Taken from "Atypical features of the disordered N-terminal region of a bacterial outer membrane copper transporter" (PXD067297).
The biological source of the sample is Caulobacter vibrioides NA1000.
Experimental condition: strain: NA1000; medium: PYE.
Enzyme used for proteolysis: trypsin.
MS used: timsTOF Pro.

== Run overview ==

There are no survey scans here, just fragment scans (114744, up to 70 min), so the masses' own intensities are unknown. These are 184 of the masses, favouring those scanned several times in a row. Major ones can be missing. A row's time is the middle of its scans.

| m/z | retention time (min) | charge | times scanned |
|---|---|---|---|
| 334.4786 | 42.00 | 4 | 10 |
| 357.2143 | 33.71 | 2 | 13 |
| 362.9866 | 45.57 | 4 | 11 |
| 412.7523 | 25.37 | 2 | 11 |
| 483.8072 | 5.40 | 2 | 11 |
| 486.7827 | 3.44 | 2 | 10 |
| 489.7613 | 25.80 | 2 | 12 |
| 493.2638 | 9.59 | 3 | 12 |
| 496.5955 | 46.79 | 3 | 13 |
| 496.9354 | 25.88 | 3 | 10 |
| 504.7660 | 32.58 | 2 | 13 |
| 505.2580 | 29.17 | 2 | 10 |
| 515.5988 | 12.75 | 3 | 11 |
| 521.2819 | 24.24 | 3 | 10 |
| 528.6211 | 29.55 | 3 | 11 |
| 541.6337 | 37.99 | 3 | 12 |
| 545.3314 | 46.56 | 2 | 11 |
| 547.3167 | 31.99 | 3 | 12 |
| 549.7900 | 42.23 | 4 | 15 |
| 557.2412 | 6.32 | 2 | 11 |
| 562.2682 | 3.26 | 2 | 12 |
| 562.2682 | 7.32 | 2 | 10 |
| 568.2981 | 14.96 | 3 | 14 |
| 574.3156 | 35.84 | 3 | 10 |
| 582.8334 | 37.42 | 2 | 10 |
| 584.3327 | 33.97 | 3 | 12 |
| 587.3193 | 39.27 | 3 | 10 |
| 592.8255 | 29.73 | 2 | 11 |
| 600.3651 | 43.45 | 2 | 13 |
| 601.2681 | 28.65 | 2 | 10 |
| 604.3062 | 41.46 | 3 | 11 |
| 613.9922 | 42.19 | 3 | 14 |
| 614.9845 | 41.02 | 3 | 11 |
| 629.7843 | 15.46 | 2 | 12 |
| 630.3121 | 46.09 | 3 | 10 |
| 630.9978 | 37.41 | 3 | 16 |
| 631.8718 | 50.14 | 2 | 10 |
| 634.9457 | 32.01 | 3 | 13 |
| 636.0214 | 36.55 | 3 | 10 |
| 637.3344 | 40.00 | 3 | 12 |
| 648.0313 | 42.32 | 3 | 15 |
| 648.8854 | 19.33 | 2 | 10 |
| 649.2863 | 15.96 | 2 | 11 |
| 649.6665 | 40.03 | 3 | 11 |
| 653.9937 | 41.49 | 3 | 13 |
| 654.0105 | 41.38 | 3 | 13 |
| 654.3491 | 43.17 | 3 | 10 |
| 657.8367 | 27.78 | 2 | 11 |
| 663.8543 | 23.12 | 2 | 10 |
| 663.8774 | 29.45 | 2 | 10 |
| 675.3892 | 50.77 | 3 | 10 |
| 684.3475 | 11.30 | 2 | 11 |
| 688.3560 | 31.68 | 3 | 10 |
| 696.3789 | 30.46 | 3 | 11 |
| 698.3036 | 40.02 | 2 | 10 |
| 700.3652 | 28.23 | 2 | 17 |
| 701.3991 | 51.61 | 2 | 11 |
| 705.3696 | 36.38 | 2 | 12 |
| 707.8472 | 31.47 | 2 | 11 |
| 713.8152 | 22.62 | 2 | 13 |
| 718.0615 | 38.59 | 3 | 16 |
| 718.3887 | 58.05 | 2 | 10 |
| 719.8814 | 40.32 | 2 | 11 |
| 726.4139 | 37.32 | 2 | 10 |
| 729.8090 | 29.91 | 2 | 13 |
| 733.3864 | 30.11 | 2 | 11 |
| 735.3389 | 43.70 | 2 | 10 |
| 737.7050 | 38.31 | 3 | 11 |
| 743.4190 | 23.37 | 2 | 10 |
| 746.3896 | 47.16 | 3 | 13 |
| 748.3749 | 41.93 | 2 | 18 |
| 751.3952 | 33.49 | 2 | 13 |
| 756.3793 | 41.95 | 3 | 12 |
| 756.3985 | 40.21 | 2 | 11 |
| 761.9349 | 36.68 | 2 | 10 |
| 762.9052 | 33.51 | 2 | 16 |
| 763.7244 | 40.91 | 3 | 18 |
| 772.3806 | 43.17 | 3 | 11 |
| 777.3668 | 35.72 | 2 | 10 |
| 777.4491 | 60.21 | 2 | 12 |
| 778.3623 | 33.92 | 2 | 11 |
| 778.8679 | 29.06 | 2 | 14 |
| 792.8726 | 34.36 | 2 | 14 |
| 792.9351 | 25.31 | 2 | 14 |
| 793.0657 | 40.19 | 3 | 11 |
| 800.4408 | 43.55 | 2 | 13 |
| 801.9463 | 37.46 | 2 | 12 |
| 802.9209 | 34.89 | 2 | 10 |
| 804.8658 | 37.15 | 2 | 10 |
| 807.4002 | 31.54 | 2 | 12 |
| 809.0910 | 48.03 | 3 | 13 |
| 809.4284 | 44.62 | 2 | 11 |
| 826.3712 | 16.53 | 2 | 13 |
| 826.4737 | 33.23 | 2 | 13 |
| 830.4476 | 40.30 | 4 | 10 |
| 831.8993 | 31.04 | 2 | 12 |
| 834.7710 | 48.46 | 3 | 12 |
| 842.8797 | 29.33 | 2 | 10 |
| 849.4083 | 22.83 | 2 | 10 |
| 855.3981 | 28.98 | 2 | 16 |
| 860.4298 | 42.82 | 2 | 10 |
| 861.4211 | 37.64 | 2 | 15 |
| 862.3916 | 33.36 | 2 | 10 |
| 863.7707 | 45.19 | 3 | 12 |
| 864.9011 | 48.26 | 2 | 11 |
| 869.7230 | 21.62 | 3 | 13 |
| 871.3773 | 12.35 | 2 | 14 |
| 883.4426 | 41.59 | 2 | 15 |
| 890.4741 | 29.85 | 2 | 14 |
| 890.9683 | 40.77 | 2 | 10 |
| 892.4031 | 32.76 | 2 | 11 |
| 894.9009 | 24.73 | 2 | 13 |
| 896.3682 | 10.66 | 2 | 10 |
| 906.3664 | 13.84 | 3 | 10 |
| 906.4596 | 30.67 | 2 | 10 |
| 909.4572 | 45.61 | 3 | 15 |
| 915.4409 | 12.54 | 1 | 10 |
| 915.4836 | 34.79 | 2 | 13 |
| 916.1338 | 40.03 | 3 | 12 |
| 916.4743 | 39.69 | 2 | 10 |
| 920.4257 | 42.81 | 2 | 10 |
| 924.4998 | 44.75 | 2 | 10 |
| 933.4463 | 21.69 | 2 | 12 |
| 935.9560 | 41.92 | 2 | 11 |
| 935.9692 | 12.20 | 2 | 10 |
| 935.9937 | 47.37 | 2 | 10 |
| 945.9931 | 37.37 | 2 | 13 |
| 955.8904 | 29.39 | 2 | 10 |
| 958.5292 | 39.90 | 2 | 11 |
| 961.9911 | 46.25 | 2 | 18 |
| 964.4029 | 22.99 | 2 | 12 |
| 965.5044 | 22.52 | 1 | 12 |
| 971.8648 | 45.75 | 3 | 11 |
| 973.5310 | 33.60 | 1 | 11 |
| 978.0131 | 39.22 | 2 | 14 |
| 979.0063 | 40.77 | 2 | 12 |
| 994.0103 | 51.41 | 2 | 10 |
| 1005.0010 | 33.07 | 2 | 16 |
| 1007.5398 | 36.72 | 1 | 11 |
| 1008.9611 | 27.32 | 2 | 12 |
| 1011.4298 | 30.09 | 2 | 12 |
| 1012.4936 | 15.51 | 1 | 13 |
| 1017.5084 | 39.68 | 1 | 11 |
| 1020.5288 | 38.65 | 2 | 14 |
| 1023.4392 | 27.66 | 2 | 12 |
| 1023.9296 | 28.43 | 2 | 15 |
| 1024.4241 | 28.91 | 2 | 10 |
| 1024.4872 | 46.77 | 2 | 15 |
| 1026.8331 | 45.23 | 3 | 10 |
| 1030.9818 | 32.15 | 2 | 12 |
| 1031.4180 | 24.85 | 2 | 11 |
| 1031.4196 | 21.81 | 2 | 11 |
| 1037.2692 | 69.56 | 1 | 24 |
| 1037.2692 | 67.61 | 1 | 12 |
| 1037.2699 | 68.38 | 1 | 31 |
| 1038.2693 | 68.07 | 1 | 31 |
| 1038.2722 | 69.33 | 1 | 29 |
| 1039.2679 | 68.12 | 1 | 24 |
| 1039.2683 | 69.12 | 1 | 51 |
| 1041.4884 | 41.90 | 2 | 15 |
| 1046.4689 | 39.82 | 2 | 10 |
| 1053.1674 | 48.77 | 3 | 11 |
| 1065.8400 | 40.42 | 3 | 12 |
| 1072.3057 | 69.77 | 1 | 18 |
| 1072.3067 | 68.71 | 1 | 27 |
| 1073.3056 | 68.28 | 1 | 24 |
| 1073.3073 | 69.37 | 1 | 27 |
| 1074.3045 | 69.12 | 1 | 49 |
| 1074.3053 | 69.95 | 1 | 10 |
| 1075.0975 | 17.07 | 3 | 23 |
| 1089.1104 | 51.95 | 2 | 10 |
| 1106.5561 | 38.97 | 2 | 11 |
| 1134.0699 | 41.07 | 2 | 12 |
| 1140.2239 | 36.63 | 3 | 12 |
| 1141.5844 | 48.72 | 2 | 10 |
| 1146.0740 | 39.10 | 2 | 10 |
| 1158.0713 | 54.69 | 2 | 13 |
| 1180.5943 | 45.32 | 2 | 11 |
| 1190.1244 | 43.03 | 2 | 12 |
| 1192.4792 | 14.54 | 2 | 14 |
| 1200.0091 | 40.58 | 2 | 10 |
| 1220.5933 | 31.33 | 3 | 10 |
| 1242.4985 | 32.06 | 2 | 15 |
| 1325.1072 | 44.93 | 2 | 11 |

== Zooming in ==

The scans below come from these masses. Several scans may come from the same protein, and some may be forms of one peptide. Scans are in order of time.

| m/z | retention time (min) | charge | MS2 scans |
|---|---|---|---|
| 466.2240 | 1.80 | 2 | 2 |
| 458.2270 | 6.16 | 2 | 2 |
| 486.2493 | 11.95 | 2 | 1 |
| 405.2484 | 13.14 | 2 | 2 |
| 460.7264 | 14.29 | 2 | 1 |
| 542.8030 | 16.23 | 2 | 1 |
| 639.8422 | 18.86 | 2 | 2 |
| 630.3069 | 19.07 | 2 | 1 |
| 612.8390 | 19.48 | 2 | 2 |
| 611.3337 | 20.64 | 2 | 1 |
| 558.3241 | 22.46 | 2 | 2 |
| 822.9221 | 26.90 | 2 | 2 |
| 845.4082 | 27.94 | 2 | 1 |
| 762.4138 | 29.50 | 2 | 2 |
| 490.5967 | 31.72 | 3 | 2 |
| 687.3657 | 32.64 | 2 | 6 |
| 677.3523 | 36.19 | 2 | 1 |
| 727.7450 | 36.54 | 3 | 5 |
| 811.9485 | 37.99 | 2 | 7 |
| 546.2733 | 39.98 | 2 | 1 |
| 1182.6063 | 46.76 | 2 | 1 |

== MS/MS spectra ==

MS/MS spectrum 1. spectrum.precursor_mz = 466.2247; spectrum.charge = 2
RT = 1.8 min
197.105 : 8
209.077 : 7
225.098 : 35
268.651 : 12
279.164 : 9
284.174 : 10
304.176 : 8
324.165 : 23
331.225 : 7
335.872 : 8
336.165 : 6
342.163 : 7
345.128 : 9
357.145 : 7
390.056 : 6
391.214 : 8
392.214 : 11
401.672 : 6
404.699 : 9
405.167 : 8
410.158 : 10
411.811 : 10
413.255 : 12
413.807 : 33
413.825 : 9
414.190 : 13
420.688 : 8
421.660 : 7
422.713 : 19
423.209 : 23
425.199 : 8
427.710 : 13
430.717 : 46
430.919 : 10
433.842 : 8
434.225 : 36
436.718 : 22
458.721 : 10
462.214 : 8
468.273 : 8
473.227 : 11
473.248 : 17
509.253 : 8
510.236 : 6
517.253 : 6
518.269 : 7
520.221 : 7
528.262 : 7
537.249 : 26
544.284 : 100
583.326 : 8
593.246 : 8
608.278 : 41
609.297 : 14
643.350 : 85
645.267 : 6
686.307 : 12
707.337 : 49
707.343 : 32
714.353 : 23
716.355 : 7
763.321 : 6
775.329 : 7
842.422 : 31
What each peak is: 423.21 -> y3, 537.25 -> y4, 608.28 -> y5, 707.34 -> y6, 422.71 -> y7++, 225.10 -> b2, 324.17 -> b3, 509.25 -> b5, 473.25 -> y4-CH4SO, 520.22 -> y4-NH3, 544.28 -> y5-CH4SO, 643.35 -> y6-CH4SO, 414.19 -> y7-NH3++, 197.11 -> a2, 434.23 -> precursor-CH4SO++
Top hit: SHVANTM(+15.99)R, probability 0.99
Source protein: Chromosome-partitioning protein ParB (parB, B8GW30)

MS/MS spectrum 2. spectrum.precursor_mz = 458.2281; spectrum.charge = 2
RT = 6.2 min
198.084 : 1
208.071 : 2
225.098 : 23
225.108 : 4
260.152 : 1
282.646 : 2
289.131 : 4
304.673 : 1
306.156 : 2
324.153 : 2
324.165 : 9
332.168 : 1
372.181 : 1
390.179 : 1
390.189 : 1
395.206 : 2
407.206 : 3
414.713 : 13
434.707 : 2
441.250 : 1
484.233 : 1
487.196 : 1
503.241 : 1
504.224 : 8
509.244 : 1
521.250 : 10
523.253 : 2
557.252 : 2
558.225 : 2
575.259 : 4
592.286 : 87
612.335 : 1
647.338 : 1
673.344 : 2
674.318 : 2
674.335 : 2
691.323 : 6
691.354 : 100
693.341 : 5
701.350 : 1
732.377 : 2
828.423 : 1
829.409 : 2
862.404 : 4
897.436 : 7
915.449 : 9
Compared with scan 1, the neutral mass is about 15.99 Da lighter. The peaks in common include that scan's b2, b3 and b5. Moved by the same mass, divided by the ion's charge: scan 1's y3 to 407.21, y4 to 521.25, y5 to 592.29, y6 to 691.35, y7++ to 414.71.
What each peak is: 306.16 -> y2, 407.21 -> y3, 521.25 -> y4, 592.29 -> y5, 691.35 -> y6, 828.42 -> y7, 414.71 -> y7++, 225.10 -> b2, 324.17 -> b3, 395.21 -> b4, 509.24 -> b5, 289.13 -> y2-NH3, 390.18 -> y3-NH3, 503.24 -> y4-H2O, 504.22 -> y4-NH3, 575.26 -> y5-NH3, 673.34 -> y6-H2O, 674.34 -> y6-NH3, 915.45 -> precursor
Top hit: SHVANTMR, probability 0.99
Source protein: Chromosome-partitioning protein ParB (parB, B8GW30)

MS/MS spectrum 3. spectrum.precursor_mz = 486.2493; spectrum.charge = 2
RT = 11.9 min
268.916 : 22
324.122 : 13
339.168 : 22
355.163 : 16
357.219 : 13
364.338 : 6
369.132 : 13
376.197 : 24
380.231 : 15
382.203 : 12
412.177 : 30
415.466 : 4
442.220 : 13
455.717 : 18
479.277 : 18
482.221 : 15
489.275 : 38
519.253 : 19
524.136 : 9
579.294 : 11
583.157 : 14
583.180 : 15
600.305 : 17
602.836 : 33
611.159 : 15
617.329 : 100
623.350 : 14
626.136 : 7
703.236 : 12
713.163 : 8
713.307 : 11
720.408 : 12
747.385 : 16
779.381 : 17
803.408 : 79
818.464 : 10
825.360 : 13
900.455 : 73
What each peak is: 376.20 -> y4, 489.28 -> y5, 617.33 -> y6, 803.41 -> y8, 900.46 -> y9, 355.16 -> b4, 600.31 -> y6-NH3, 442.22 -> y9-NH3++, 779.38 -> b9-H2O
Top hit: APGEQLGGSR, probability 0.99
Source protein: Chromosome-partitioning protein ParB (parB, B8GW30)

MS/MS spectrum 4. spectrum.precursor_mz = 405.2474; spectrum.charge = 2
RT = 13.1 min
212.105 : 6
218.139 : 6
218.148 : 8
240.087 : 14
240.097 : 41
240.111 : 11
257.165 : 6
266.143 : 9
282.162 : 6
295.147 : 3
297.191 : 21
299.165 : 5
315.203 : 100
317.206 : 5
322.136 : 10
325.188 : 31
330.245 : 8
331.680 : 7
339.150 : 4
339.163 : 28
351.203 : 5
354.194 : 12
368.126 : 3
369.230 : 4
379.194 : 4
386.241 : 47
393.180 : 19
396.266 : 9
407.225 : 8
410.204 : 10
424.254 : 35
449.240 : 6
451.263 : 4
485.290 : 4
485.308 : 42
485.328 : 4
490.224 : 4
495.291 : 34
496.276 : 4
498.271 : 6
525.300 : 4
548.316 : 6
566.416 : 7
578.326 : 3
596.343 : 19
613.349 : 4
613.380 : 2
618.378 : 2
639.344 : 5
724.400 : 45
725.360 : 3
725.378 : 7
What each peak is: 218.15 -> y2, 315.20 -> y3, 386.24 -> y4, 485.31 -> y5, 325.19 -> b3, 424.25 -> b4, 495.29 -> b5, 596.34 -> y6-NH3, 407.23 -> b4-NH3, 297.19 -> a3
Top hit: LT(-18.01)QVAPAK, probability 0.85
Source protein: OmpW family outer membrane cation channel (ompW, A0A0H3C811)

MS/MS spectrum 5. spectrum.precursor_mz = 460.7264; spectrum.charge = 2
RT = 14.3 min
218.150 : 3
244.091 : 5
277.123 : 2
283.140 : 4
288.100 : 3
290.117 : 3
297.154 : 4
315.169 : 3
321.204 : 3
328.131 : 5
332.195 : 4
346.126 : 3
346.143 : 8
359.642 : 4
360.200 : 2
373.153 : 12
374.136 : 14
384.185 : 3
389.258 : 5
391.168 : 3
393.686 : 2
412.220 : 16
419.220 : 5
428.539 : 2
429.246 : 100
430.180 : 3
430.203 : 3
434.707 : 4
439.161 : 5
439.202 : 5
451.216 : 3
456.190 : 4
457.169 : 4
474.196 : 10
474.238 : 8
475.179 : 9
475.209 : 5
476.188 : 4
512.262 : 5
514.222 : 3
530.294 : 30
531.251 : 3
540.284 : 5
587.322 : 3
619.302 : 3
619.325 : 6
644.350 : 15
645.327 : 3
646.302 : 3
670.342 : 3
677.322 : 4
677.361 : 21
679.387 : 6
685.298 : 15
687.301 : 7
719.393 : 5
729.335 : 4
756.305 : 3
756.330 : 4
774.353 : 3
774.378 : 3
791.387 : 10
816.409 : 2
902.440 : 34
What each peak is: 218.15 -> y2, 332.20 -> y3, 429.25 -> y4, 530.29 -> y5, 677.36 -> y6, 244.09 -> b2, 391.17 -> b3, 774.35 -> b7, 315.17 -> y3-NH3, 412.22 -> y4-NH3, 774.38 -> y7-H2O, 373.15 -> b3-H2O, 374.14 -> b3-NH3, 474.20 -> b4-H2O, 475.18 -> b4-NH3, 685.30 -> b6-H2O, 756.33 -> b7-H2O, 283.14 -> internal-PNA, 384.19 -> internal-TPNA
Top hit: QDFTPNAK, probability 0.99
Source protein: OmpW family outer membrane cation channel (ompW, A0A0H3C811)

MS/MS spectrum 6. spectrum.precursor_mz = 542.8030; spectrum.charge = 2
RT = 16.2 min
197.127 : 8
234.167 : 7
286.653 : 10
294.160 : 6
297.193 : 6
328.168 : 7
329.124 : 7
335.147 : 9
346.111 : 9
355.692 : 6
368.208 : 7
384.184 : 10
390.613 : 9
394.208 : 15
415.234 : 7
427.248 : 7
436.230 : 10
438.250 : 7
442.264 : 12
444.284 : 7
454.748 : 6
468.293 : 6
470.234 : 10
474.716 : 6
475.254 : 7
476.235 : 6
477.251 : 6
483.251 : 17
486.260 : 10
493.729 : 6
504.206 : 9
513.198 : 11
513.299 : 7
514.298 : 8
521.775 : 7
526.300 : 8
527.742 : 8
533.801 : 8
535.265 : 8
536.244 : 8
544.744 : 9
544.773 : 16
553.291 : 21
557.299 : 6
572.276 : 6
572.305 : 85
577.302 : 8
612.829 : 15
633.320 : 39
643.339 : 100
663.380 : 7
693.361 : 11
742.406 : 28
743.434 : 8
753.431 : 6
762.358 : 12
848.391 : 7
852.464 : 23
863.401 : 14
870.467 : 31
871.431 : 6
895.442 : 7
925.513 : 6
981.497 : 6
What each peak is: 475.25 -> y5, 572.31 -> y6, 286.65 -> y6++, 643.34 -> y7, 742.41 -> y8, 870.47 -> y9, 486.26 -> y10++, 442.26 -> b4, 513.30 -> b5, 852.46 -> y9-H2O, 477.25 -> y10-H2O++, 197.13 -> b2-H2O, 663.38 -> b7-H2O, 533.80 -> precursor-H2O++, 297.19 -> internal-PAK, 483.25 -> internal-PAKDA
Top hit: LTQVAPAKDAA, probability 0.99
Source protein: OmpW family outer membrane cation channel (ompW, A0A0H3C811)

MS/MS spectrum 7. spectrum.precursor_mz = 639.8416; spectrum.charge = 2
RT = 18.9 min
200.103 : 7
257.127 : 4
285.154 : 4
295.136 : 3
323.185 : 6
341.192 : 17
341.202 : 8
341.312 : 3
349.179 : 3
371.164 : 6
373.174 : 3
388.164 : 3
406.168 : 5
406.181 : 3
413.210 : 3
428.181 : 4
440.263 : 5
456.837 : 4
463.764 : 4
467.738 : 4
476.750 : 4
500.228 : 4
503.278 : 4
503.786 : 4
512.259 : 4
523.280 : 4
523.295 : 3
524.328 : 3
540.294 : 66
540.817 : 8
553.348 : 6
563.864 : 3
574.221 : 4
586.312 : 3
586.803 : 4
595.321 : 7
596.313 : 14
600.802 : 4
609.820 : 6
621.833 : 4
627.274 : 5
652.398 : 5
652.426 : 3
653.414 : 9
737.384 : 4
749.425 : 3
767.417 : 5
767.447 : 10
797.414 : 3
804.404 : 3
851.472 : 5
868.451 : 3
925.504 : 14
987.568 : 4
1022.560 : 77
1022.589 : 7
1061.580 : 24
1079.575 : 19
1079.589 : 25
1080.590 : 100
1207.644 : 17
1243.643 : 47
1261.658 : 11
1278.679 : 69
What each peak is: 341.19 -> y2, 440.26 -> y3, 553.35 -> y4, 652.43 -> y5, 767.45 -> y6, 925.50 -> y8, 1022.56 -> y9, 1079.59 -> y10, 540.29 -> y10++, 1207.64 -> y11, 200.10 -> b2, 257.13 -> b3, 627.27 -> b7, 323.19 -> y2-H2O, 749.43 -> y6-H2O, 851.47 -> y7-NH3, 503.28 -> y9-NH3++, 1061.58 -> y10-H2O, 595.32 -> y11-H2O++, 1278.68 -> precursor, 373.17 -> internal-GTDV
Top hit: AQGPGTDVLVH(+57.02)K, probability 0.65 or AQGPGTDVLVHK(+57.02), probability 0.05
Source protein: OmpW family outer membrane cation channel (ompW, A0A0H3C811), if the peptide is right

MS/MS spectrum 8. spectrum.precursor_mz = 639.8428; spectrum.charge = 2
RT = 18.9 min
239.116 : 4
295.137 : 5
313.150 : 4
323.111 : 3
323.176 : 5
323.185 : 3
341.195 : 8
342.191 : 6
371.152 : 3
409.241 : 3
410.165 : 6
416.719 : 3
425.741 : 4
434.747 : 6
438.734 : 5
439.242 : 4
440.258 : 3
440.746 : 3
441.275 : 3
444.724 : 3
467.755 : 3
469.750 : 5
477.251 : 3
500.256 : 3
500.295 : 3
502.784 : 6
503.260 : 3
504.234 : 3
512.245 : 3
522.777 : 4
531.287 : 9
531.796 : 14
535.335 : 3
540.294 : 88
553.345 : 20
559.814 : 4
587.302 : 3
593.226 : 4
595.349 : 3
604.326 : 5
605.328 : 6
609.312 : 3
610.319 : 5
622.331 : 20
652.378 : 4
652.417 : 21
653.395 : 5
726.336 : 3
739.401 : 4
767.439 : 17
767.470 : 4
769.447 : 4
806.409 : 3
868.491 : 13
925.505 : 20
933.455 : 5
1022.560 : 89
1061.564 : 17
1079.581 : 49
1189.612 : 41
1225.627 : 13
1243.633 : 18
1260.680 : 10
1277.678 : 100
What each peak is: 341.20 -> y2, 440.26 -> y3, 553.35 -> y4, 652.42 -> y5, 767.44 -> y6, 868.49 -> y7, 434.75 -> y7++, 925.51 -> y8, 1022.56 -> y9, 1079.58 -> y10, 540.29 -> y10++, 604.33 -> y11++, 512.25 -> b6, 726.34 -> b8, 323.19 -> y2-H2O, 535.34 -> y4-H2O, 425.74 -> y7-H2O++, 502.78 -> y9-H2O++, 1061.56 -> y10-H2O, 531.29 -> y10-H2O++, 1189.61 -> y11-H2O, 239.12 -> b3-H2O, 313.15 -> internal-GPGT, 371.15 -> internal-PGTD
Top hit: AQGPGTDVLVH(+57.02)K, probability 0.65 or AQGPGTDVLVHK(+57.02), probability 0.05
Source protein: OmpW family outer membrane cation channel (ompW, A0A0H3C811), if the peptide is right

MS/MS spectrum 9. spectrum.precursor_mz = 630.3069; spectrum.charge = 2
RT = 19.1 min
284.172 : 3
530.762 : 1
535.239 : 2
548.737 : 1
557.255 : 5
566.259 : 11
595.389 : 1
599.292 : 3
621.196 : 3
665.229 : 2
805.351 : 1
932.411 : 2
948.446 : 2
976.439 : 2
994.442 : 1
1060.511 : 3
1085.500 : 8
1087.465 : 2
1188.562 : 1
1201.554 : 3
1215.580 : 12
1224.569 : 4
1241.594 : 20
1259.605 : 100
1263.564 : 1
What each peak is: 284.17 -> y2, 595.39 -> y5, 1060.51 -> y10, 530.76 -> y10++, 1188.56 -> y11, 665.23 -> b7, 976.44 -> b10, 557.26 -> b11++, 548.74 -> b11-NH3++, 948.45 -> a10, 1259.61 -> precursor
Top hit: AQGPGTDVLVHK + a calcium ion in place of two protons (+37.947 Da) (site open), probability 0.40
Source protein: OmpW family outer membrane cation channel (ompW, A0A0H3C811), if the peptide is right

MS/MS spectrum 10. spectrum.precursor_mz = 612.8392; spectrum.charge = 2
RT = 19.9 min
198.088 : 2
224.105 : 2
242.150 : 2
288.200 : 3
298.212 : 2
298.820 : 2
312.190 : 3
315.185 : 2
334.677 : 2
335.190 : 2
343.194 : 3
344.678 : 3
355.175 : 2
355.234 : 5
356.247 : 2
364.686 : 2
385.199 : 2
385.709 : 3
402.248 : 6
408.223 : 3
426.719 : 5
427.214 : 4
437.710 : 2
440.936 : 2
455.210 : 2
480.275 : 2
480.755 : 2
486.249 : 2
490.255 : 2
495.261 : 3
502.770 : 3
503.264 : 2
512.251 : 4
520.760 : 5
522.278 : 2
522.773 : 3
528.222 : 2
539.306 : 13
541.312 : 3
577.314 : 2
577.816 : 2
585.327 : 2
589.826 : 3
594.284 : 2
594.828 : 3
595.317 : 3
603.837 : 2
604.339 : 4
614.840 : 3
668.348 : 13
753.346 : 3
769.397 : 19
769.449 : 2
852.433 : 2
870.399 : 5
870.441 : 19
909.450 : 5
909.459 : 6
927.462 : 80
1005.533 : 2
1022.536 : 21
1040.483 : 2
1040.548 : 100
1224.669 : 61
What each peak is: 288.20 -> y2, 402.25 -> y3, 539.31 -> y4, 668.35 -> y5, 334.68 -> y5++, 769.40 -> y6, 385.20 -> y6++, 870.44 -> y7, 927.46 -> y8, 1040.55 -> y9, 577.31 -> y10++, 298.21 -> b3, 355.23 -> b4, 522.28 -> y4-NH3, 852.43 -> y7-H2O, 426.72 -> y7-H2O++, 427.21 -> y7-NH3++, 909.45 -> y8-H2O, 1022.54 -> y9-H2O, 603.84 -> precursor-H2O++, 1224.67 -> precursor, 577.82 -> y10++ M+1
Top hit: AILGTTEHNIR, probability 0.99
Source protein: OmpW family outer membrane cation channel (ompW, A0A0H3C811)

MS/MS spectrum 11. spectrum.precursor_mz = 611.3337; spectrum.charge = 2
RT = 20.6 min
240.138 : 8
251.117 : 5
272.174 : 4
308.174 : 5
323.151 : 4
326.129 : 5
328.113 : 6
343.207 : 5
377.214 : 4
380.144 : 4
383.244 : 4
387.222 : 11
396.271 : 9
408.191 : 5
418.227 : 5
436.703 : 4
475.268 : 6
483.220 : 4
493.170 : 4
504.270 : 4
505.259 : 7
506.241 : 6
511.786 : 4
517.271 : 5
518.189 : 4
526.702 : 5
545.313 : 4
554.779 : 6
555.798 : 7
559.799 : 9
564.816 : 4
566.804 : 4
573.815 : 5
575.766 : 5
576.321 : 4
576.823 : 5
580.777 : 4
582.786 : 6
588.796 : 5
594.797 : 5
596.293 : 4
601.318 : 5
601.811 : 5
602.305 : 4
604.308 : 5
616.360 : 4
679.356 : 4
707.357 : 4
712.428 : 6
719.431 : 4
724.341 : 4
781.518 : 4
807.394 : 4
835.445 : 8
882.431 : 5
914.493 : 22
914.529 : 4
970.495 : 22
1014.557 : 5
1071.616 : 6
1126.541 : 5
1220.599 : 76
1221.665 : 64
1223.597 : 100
What each peak is: 387.22 -> y4, 914.49 -> y9, 308.17 -> b3, 707.36 -> b7, 835.45 -> b8, 418.23 -> b8++, 517.27 -> b10++, 573.82 -> b11++, 566.80 -> y11-H2O++, 564.82 -> b11-H2O++, 679.36 -> a7, 1221.67 -> precursor
Top hit: AHVGNDIKPTLG, probability 0.40
Source protein: OmpW family outer membrane cation channel (ompW, A0A0H3C811), if the peptide is right

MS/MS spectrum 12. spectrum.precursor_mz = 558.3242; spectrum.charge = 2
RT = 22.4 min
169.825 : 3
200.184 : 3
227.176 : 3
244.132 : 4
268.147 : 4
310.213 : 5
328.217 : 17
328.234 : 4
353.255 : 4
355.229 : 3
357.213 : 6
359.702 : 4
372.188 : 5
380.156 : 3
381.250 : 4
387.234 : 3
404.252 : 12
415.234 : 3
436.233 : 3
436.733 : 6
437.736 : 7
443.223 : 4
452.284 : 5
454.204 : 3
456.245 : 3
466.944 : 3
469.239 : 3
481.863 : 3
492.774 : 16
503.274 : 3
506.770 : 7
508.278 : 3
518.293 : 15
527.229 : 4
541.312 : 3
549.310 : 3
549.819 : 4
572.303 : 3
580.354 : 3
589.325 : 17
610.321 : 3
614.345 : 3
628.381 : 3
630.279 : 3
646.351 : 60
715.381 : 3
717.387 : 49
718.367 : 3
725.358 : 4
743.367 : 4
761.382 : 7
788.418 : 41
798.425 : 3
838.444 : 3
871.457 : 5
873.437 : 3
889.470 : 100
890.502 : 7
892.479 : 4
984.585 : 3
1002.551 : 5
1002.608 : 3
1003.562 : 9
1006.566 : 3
What each peak is: 404.25 -> y4, 518.29 -> y5, 589.33 -> y6, 646.35 -> y7, 717.39 -> y8, 788.42 -> y9, 889.47 -> y10, 1002.55 -> y11, 227.18 -> b2, 328.22 -> b3, 572.30 -> y6-NH3, 871.46 -> y10-H2O, 436.23 -> y10-H2O++, 436.73 -> y10-NH3++, 492.77 -> y11-H2O++, 310.21 -> b3-H2O, 381.25 -> b4-H2O, 452.28 -> b5-H2O, 580.35 -> b7-H2O, 838.44 -> b10-H2O, 549.31 -> precursor-H2O++, 549.82 -> precursor-NH3++, 357.21 -> internal-LTAA, 372.19 -> internal-NSGL
Top hit: ILTAAGANSGLK, probability 0.99
Source protein: OmpW family outer membrane cation channel (ompW, A0A0H3C811)

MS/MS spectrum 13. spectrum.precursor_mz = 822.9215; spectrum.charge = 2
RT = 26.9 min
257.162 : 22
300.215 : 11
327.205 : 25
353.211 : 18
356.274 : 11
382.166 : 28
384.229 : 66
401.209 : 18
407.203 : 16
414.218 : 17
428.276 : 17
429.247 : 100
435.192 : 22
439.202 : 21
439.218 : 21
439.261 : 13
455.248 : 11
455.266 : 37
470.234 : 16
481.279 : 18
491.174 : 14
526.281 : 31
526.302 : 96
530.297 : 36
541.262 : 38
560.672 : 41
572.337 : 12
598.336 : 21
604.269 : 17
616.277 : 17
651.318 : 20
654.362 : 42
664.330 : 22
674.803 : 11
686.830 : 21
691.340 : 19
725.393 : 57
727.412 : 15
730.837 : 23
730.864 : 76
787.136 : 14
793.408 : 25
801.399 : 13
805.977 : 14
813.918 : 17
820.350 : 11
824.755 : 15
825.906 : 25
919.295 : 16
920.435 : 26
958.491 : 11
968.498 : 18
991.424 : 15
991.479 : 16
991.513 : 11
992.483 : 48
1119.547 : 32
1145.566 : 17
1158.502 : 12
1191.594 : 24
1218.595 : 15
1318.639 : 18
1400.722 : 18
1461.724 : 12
Against scan 5, the neutral mass is about 724.39 Da heavier. Shared peaks include that scan's y4 and y5. Moved by the same mass: that scan's b2 to 968.50 (b11 here).
What each peak is: 429.25 -> y4, 530.30 -> y5, 920.44 -> y8, 991.48 -> y9, 1119.55 -> y10, 1318.64 -> y13, 730.86 -> y15++, 327.21 -> b4, 384.23 -> b5, 455.27 -> b6, 526.30 -> b7, 654.36 -> b8, 725.39 -> b9, 968.50 -> b11, 651.32 -> y13-NH3++, 686.83 -> y14-NH3++, 813.92 -> precursor-H2O++
Top hit: ALAAGAAQAQDFTPNAK, probability 0.99
Source protein: OmpW family outer membrane cation channel (ompW, A0A0H3C811)

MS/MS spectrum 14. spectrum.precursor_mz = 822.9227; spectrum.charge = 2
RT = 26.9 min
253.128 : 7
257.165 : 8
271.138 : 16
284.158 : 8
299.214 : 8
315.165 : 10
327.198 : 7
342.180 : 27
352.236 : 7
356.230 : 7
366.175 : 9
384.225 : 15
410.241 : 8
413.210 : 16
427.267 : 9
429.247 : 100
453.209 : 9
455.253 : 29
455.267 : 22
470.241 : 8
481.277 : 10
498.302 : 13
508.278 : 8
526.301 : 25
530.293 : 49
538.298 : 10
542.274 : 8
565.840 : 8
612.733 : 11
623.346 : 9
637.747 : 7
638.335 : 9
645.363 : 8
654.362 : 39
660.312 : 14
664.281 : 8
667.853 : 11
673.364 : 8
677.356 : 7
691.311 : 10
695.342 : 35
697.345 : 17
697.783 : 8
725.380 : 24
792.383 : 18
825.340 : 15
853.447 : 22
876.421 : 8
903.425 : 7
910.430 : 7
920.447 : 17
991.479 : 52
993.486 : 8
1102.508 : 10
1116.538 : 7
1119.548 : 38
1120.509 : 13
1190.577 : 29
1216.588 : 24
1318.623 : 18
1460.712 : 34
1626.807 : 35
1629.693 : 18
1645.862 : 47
Same precursor as scan 13 and at about the same time. The peaks in common include scan 13's b8, b9, y4, y5, y8, y9, y10 and y13.
What each peak is: 429.25 -> y4, 530.29 -> y5, 677.36 -> y6, 792.38 -> y7, 920.45 -> y8, 991.48 -> y9, 1119.55 -> y10, 1190.58 -> y11, 1318.62 -> y13, 695.34 -> y14++, 1460.71 -> y15, 327.20 -> b4, 384.23 -> b5, 455.27 -> b6, 526.30 -> b7, 654.36 -> b8, 725.38 -> b9, 853.45 -> b10, 1216.59 -> b13, 315.17 -> y3-NH3, 903.43 -> y8-NH3, 1102.51 -> y10-NH3, 508.28 -> b7-H2O, 356.23 -> a5, 427.27 -> a6, 498.30 -> a7, 271.14 -> internal-AAQ
Top hit: ALAAGAAQAQDFTPNAK, probability 0.99
Source protein: OmpW family outer membrane cation channel (ompW, A0A0H3C811)

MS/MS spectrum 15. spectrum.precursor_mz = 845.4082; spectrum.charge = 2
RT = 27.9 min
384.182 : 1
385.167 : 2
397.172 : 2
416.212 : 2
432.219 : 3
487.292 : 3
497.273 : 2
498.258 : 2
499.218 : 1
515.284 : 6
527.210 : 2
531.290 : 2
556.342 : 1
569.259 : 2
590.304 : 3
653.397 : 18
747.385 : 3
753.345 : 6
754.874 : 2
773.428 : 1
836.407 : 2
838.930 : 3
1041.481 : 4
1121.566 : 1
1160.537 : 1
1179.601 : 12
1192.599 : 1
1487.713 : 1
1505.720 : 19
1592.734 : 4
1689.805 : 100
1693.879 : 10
What each peak is: 432.22 -> y4, 531.29 -> y5, 1121.57 -> y10, 1192.60 -> y11, 1505.72 -> y14, 1592.73 -> y15, 397.17 -> b4, 569.26 -> b6, 1487.71 -> y14-H2O, 836.41 -> precursor-H2O++, 1689.81 -> precursor
Top hit: PSPDTAGEYQIVAGER, probability 0.90
Source protein: Chromosome-partitioning protein ParB (parB, B8GW30)

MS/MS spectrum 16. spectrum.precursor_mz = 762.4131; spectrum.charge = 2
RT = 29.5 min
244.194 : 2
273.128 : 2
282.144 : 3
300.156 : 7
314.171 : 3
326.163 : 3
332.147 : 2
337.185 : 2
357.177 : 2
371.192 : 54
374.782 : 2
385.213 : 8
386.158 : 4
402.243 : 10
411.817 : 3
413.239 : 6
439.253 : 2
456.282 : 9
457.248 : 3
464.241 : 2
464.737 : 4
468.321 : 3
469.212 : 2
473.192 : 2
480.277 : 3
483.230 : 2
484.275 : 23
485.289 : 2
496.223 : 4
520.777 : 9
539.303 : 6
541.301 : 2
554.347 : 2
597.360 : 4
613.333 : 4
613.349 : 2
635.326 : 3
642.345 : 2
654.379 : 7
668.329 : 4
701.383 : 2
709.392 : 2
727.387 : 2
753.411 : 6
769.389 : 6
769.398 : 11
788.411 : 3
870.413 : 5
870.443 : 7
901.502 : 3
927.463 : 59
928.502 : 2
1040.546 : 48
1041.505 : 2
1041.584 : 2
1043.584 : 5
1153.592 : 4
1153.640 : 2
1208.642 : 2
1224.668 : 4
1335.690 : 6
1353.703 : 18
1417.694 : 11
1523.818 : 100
Against scan 10, this peptide measures about 299.15 Da heavier. Recurring here: scan 10's y3, y4, y6, y7, y8 and y9. Moved by the same mass: scan 10's b3 to 597.36 (b6 here), b4 to 654.38 (b7 here).
What each peak is: 402.24 -> y3, 539.30 -> y4, 769.40 -> y6, 870.44 -> y7, 927.46 -> y8, 464.24 -> y8++, 1040.55 -> y9, 520.78 -> y9++, 1153.64 -> y10, 1224.67 -> y11, 1353.70 -> y12, 300.16 -> b3, 371.19 -> b4, 484.28 -> b5, 597.36 -> b6, 654.38 -> b7, 385.21 -> y3-NH3, 1335.69 -> y12-H2O, 282.14 -> b3-H2O, 456.28 -> a5, 753.41 -> precursor-H2O++, 1523.82 -> precursor, 314.17 -> internal-EAI, 332.15 -> internal-TTE, 413.24 -> internal-VEAI
Top hit: AVEAILGTTEHNIR, probability 0.99
Source protein: OmpW family outer membrane cation channel (ompW, A0A0H3C811)

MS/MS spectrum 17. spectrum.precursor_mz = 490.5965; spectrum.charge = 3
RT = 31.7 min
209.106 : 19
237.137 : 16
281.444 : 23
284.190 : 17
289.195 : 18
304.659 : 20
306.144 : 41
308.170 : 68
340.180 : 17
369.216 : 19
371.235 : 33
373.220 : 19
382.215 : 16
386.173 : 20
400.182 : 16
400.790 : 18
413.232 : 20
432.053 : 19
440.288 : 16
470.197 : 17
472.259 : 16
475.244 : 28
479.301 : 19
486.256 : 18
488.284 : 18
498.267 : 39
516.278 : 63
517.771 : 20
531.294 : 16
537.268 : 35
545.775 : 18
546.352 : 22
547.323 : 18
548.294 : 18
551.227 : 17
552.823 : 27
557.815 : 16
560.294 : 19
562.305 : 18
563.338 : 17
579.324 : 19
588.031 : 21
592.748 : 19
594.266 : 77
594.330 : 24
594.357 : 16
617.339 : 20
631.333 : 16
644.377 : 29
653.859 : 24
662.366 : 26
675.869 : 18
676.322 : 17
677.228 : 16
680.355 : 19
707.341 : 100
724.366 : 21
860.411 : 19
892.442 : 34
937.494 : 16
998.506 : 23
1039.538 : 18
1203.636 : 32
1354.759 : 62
What each peak is: 382.22 -> y7++, 631.33 -> y12++, 209.11 -> b2, 308.17 -> b3, 594.27 -> b6, 707.34 -> b7, 1203.64 -> b12, 675.87 -> b13++, 306.14 -> y3-H2O, 617.34 -> y6-H2O, 373.22 -> y7-H2O++, 400.18 -> internal-GNDI, 516.28 -> internal-PTLGF
Top hit: AHVGNDIKPTLGFT, probability 0.50
Source protein: OmpW family outer membrane cation channel (ompW, A0A0H3C811), if the peptide is right

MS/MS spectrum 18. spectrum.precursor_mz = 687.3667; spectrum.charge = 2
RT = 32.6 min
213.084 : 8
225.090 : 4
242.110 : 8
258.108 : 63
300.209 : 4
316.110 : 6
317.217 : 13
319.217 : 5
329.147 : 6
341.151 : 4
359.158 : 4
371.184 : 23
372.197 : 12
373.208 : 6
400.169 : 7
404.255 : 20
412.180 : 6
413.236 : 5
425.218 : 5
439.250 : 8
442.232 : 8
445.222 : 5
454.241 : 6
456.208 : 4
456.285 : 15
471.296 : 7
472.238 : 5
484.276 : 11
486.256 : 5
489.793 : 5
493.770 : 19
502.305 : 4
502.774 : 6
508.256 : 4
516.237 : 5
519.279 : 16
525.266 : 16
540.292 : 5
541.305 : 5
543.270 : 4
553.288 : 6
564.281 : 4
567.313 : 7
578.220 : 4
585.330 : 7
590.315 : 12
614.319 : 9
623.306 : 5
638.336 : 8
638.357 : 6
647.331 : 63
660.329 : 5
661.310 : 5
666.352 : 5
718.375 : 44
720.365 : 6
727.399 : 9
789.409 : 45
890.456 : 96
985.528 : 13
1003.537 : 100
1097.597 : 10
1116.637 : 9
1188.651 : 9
What each peak is: 317.22 -> y3, 404.26 -> y4, 519.28 -> y5, 590.32 -> y6, 647.33 -> y7, 718.38 -> y8, 789.41 -> y9, 890.46 -> y10, 1003.54 -> y11, 1116.64 -> y12, 258.11 -> b3, 484.28 -> b5, 585.33 -> b6, 727.40 -> b8, 985.53 -> y11-H2O, 493.77 -> y11-NH3++, 567.31 -> b6-H2O, 638.36 -> b7-H2O, 456.29 -> a5
Top hit: DAAILTAAGAN(+0.98)SGLK, probability 0.99
Source protein: OmpW family outer membrane cation channel (ompW, A0A0H3C811)

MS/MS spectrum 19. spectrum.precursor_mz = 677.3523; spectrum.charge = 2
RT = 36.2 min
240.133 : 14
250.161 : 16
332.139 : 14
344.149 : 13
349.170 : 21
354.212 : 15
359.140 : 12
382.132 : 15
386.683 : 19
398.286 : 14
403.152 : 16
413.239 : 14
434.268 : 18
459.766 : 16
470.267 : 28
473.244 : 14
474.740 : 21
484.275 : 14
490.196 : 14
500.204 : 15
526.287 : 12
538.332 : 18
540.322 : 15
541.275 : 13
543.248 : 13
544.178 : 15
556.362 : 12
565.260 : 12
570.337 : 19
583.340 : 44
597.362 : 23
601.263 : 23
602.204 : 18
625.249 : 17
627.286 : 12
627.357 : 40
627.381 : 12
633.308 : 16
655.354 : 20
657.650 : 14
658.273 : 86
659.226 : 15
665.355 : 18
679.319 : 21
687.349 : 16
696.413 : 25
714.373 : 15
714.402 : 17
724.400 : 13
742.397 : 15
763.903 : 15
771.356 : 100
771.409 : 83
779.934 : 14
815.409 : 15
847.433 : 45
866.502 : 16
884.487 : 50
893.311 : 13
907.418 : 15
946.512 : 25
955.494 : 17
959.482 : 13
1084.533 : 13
What each peak is: 500.20 -> y4, 601.26 -> y5, 658.27 -> y6, 771.36 -> y7, 955.49 -> y9, 1084.53 -> y10, 470.27 -> b5, 583.34 -> b6, 382.13 -> y3-NH3, 413.24 -> internal-VEAI
Top hit: VAVEAILGTTEHN, probability 0.99
Source protein: OmpW family outer membrane cation channel (ompW, A0A0H3C811)

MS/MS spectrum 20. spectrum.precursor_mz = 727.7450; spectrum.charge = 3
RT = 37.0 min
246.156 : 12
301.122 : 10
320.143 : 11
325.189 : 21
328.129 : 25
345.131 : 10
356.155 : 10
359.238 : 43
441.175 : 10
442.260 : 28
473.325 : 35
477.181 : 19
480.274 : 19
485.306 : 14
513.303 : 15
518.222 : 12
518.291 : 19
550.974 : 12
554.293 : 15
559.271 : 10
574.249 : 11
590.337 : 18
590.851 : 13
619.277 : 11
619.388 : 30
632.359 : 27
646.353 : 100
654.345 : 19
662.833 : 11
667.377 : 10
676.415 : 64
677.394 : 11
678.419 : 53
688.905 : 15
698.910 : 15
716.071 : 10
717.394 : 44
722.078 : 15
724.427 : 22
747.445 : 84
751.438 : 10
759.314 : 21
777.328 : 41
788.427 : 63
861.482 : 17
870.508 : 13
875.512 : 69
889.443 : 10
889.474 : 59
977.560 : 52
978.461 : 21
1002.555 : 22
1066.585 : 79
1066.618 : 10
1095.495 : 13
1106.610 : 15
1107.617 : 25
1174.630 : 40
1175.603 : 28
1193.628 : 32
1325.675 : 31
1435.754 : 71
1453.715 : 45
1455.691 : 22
Relative to scan 12, the neutral mass is about 1065.58 Da heavier. Shared peaks include scan 12's y5, y7, y8, y9, y10 and y11.
What each peak is: 518.29 -> y5, 646.35 -> y7, 717.39 -> y8, 788.43 -> y9, 889.47 -> y10, 1002.56 -> y11, 442.26 -> b4, 513.30 -> b5, 1066.59 -> b11, 590.34 -> b12++, 861.48 -> y19-H2O++, 325.19 -> b3-H2O, 485.31 -> a5, 722.08 -> precursor-NH3+++, 554.29 -> internal-PAKDAA
Top hit: LTQVAPAKDAAILTAAGANSGLK, probability 0.90
Source protein: OmpW family outer membrane cation channel (ompW, A0A0H3C811)
Probably mixed in: GAMSETQAGFLIAR [z=2] - 246.16 -> y2, 359.24 -> y3, 619.39 -> y5, 676.42 -> y6, 747.45 -> y7, 875.51 -> y8

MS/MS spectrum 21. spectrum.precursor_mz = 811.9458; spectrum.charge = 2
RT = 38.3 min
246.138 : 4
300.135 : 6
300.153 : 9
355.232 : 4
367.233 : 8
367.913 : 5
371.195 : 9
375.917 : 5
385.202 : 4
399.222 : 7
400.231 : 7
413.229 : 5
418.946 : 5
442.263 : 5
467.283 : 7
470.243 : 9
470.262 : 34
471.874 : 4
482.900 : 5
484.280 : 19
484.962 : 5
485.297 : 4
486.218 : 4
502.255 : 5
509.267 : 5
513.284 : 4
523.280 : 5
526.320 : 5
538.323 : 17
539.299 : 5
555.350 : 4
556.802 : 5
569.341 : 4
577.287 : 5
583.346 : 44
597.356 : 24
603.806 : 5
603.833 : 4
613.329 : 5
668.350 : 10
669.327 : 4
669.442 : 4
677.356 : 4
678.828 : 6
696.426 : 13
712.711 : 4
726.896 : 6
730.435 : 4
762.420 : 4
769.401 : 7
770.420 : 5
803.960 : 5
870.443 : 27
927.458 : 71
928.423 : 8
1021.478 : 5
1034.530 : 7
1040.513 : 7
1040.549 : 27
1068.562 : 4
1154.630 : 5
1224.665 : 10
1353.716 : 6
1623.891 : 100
Relative to scan 16, the neutral mass is about 99.07 Da heavier. The peaks in common include that scan's y4, y6, y7, y8, y9, y11 and y12. Shifted by that mass: scan 16's b3 to 399.22 (b4 here), b4 to 470.26 (b5 here), b5 to 583.35 (b6 here), b6 to 696.43 (b7 here).
What each peak is: 539.30 -> y4, 668.35 -> y5, 769.40 -> y6, 870.44 -> y7, 927.46 -> y8, 1040.55 -> y9, 1224.67 -> y11, 1353.72 -> y12, 677.36 -> y12++, 726.90 -> y13++, 762.42 -> y14++, 399.22 -> b4, 470.26 -> b5, 583.35 -> b6, 696.43 -> b7, 603.83 -> y11-H2O++, 442.26 -> a5, 555.35 -> a6, 355.23 -> internal-AILG, 371.20 -> internal-AVEA
Top hit: VAVEAILGTTEHNIR, probability 0.99
Source protein: OmpW family outer membrane cation channel (ompW, A0A0H3C811)

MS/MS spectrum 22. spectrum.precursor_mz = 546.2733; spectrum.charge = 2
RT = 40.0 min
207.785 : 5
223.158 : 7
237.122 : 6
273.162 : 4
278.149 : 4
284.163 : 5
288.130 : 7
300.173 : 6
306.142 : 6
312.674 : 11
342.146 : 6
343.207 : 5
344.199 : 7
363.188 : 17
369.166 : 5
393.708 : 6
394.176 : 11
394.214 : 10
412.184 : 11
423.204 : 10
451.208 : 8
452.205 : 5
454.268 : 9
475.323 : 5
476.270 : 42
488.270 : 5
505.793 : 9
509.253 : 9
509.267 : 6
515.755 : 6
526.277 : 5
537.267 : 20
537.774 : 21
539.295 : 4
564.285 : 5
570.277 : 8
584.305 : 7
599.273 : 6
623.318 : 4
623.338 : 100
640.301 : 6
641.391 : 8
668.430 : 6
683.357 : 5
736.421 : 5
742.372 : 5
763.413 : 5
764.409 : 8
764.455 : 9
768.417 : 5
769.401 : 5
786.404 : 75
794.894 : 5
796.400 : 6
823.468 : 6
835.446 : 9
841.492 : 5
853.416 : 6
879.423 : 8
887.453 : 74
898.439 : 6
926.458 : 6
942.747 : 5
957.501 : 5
What each peak is: 363.19 -> y3, 476.27 -> y4, 623.34 -> y5, 786.40 -> y6, 393.71 -> y6++, 887.45 -> y7, 306.14 -> b3, 509.25 -> y8-NH3++, 288.13 -> b3-H2O, 278.15 -> a3, 537.27 -> precursor-H2O++, 394.18 -> internal-FTY-H2O, 412.18 -> internal-FTY
Top hit: GFTYFLTDK, probability 0.99
Source protein: OmpW family outer membrane cation channel (ompW, A0A0H3C811)

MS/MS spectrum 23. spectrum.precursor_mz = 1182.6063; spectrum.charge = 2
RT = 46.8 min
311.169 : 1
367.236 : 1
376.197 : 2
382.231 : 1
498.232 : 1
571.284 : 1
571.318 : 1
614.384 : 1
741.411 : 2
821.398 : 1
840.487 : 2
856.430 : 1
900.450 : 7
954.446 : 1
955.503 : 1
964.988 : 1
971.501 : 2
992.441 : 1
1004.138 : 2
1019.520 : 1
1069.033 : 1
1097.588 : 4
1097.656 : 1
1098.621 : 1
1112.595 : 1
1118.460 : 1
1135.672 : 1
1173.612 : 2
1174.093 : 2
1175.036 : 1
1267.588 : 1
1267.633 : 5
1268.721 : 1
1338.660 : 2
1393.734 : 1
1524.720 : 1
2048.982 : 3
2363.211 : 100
What each peak is: 376.20 -> y4, 900.45 -> y9, 971.50 -> y10, 1267.63 -> y13, 1338.66 -> y14, 1524.72 -> y16, 741.41 -> b8, 840.49 -> b9, 955.50 -> b10, 1097.59 -> b12, 1393.73 -> b15, 954.45 -> y10-NH3, 311.17 -> b4-H2O, 1173.61 -> precursor-H2O++, 1174.09 -> precursor-NH3++
Top hit: GLSALLGEVDAAPAQAPGEQLGGSR, probability 0.90
Source protein: Chromosome-partitioning protein ParB (parB, B8GW30)

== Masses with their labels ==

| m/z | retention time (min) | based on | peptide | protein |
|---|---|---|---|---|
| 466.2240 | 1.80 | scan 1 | SHVANTM(+15.99)R | parB |
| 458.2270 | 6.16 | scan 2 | SHVANTMR | parB |
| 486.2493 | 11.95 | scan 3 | APGEQLGGSR | parB |
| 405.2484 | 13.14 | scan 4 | LT(-18.01)QVAPAK | ompW |
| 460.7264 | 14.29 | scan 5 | QDFTPNAK | ompW |
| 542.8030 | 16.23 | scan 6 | LTQVAPAKDAA | ompW |
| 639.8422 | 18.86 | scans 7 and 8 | AQGPGTDVLVH(+57.02)K (uncertain) | ompW, if the peptide is right |
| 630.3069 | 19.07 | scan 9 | AQGPGTDVLVHK, carrying a calcium ion in place of two protons (+37.947 Da) at an undetermined site (only a guess) | ompW, if the peptide is right |
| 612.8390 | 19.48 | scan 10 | AILGTTEHNIR | ompW |
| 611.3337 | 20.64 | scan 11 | AHVGNDIKPTLG (only a guess) | ompW, if the peptide is right |
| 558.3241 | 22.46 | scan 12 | ILTAAGANSGLK | ompW |
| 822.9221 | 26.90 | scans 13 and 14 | ALAAGAAQAQDFTPNAK | ompW |
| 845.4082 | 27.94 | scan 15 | PSPDTAGEYQIVAGER | parB |
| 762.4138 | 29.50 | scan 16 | AVEAILGTTEHNIR | ompW |
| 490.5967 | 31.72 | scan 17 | AHVGNDIKPTLGFT (only a guess) | ompW, if the peptide is right |
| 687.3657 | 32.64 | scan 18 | DAAILTAAGAN(+0.98)SGLK | ompW |
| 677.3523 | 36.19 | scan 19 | VAVEAILGTTEHN | ompW |
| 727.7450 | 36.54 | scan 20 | LTQVAPAKDAAILTAAGANSGLK | ompW |
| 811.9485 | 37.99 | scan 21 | VAVEAILGTTEHNIR | ompW |
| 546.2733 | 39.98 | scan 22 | GFTYFLTDK | ompW |
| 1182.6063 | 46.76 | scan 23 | GLSALLGEVDAAPAQAPGEQLGGSR | parB |

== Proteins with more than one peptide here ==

- Scans 1, 2, 3, 15 and 23: 4 peptides of Chromosome-partitioning protein ParB (parB, B8GW30). These scans cover residues 21-45, 88-103 and 174-181 of its 304 residues.
- Scans 4, 5, 6, 10, 12, 13, 14, 16, 18, 19, 20, 21 and 22: 12 peptides of OmpW family outer membrane cation channel (ompW, A0A0H3C811). These scans cover residues 13-29, 38-60 and 72-95 of its 214 residues. Scans 7, 8, 9, 11 and 17 may belong here too.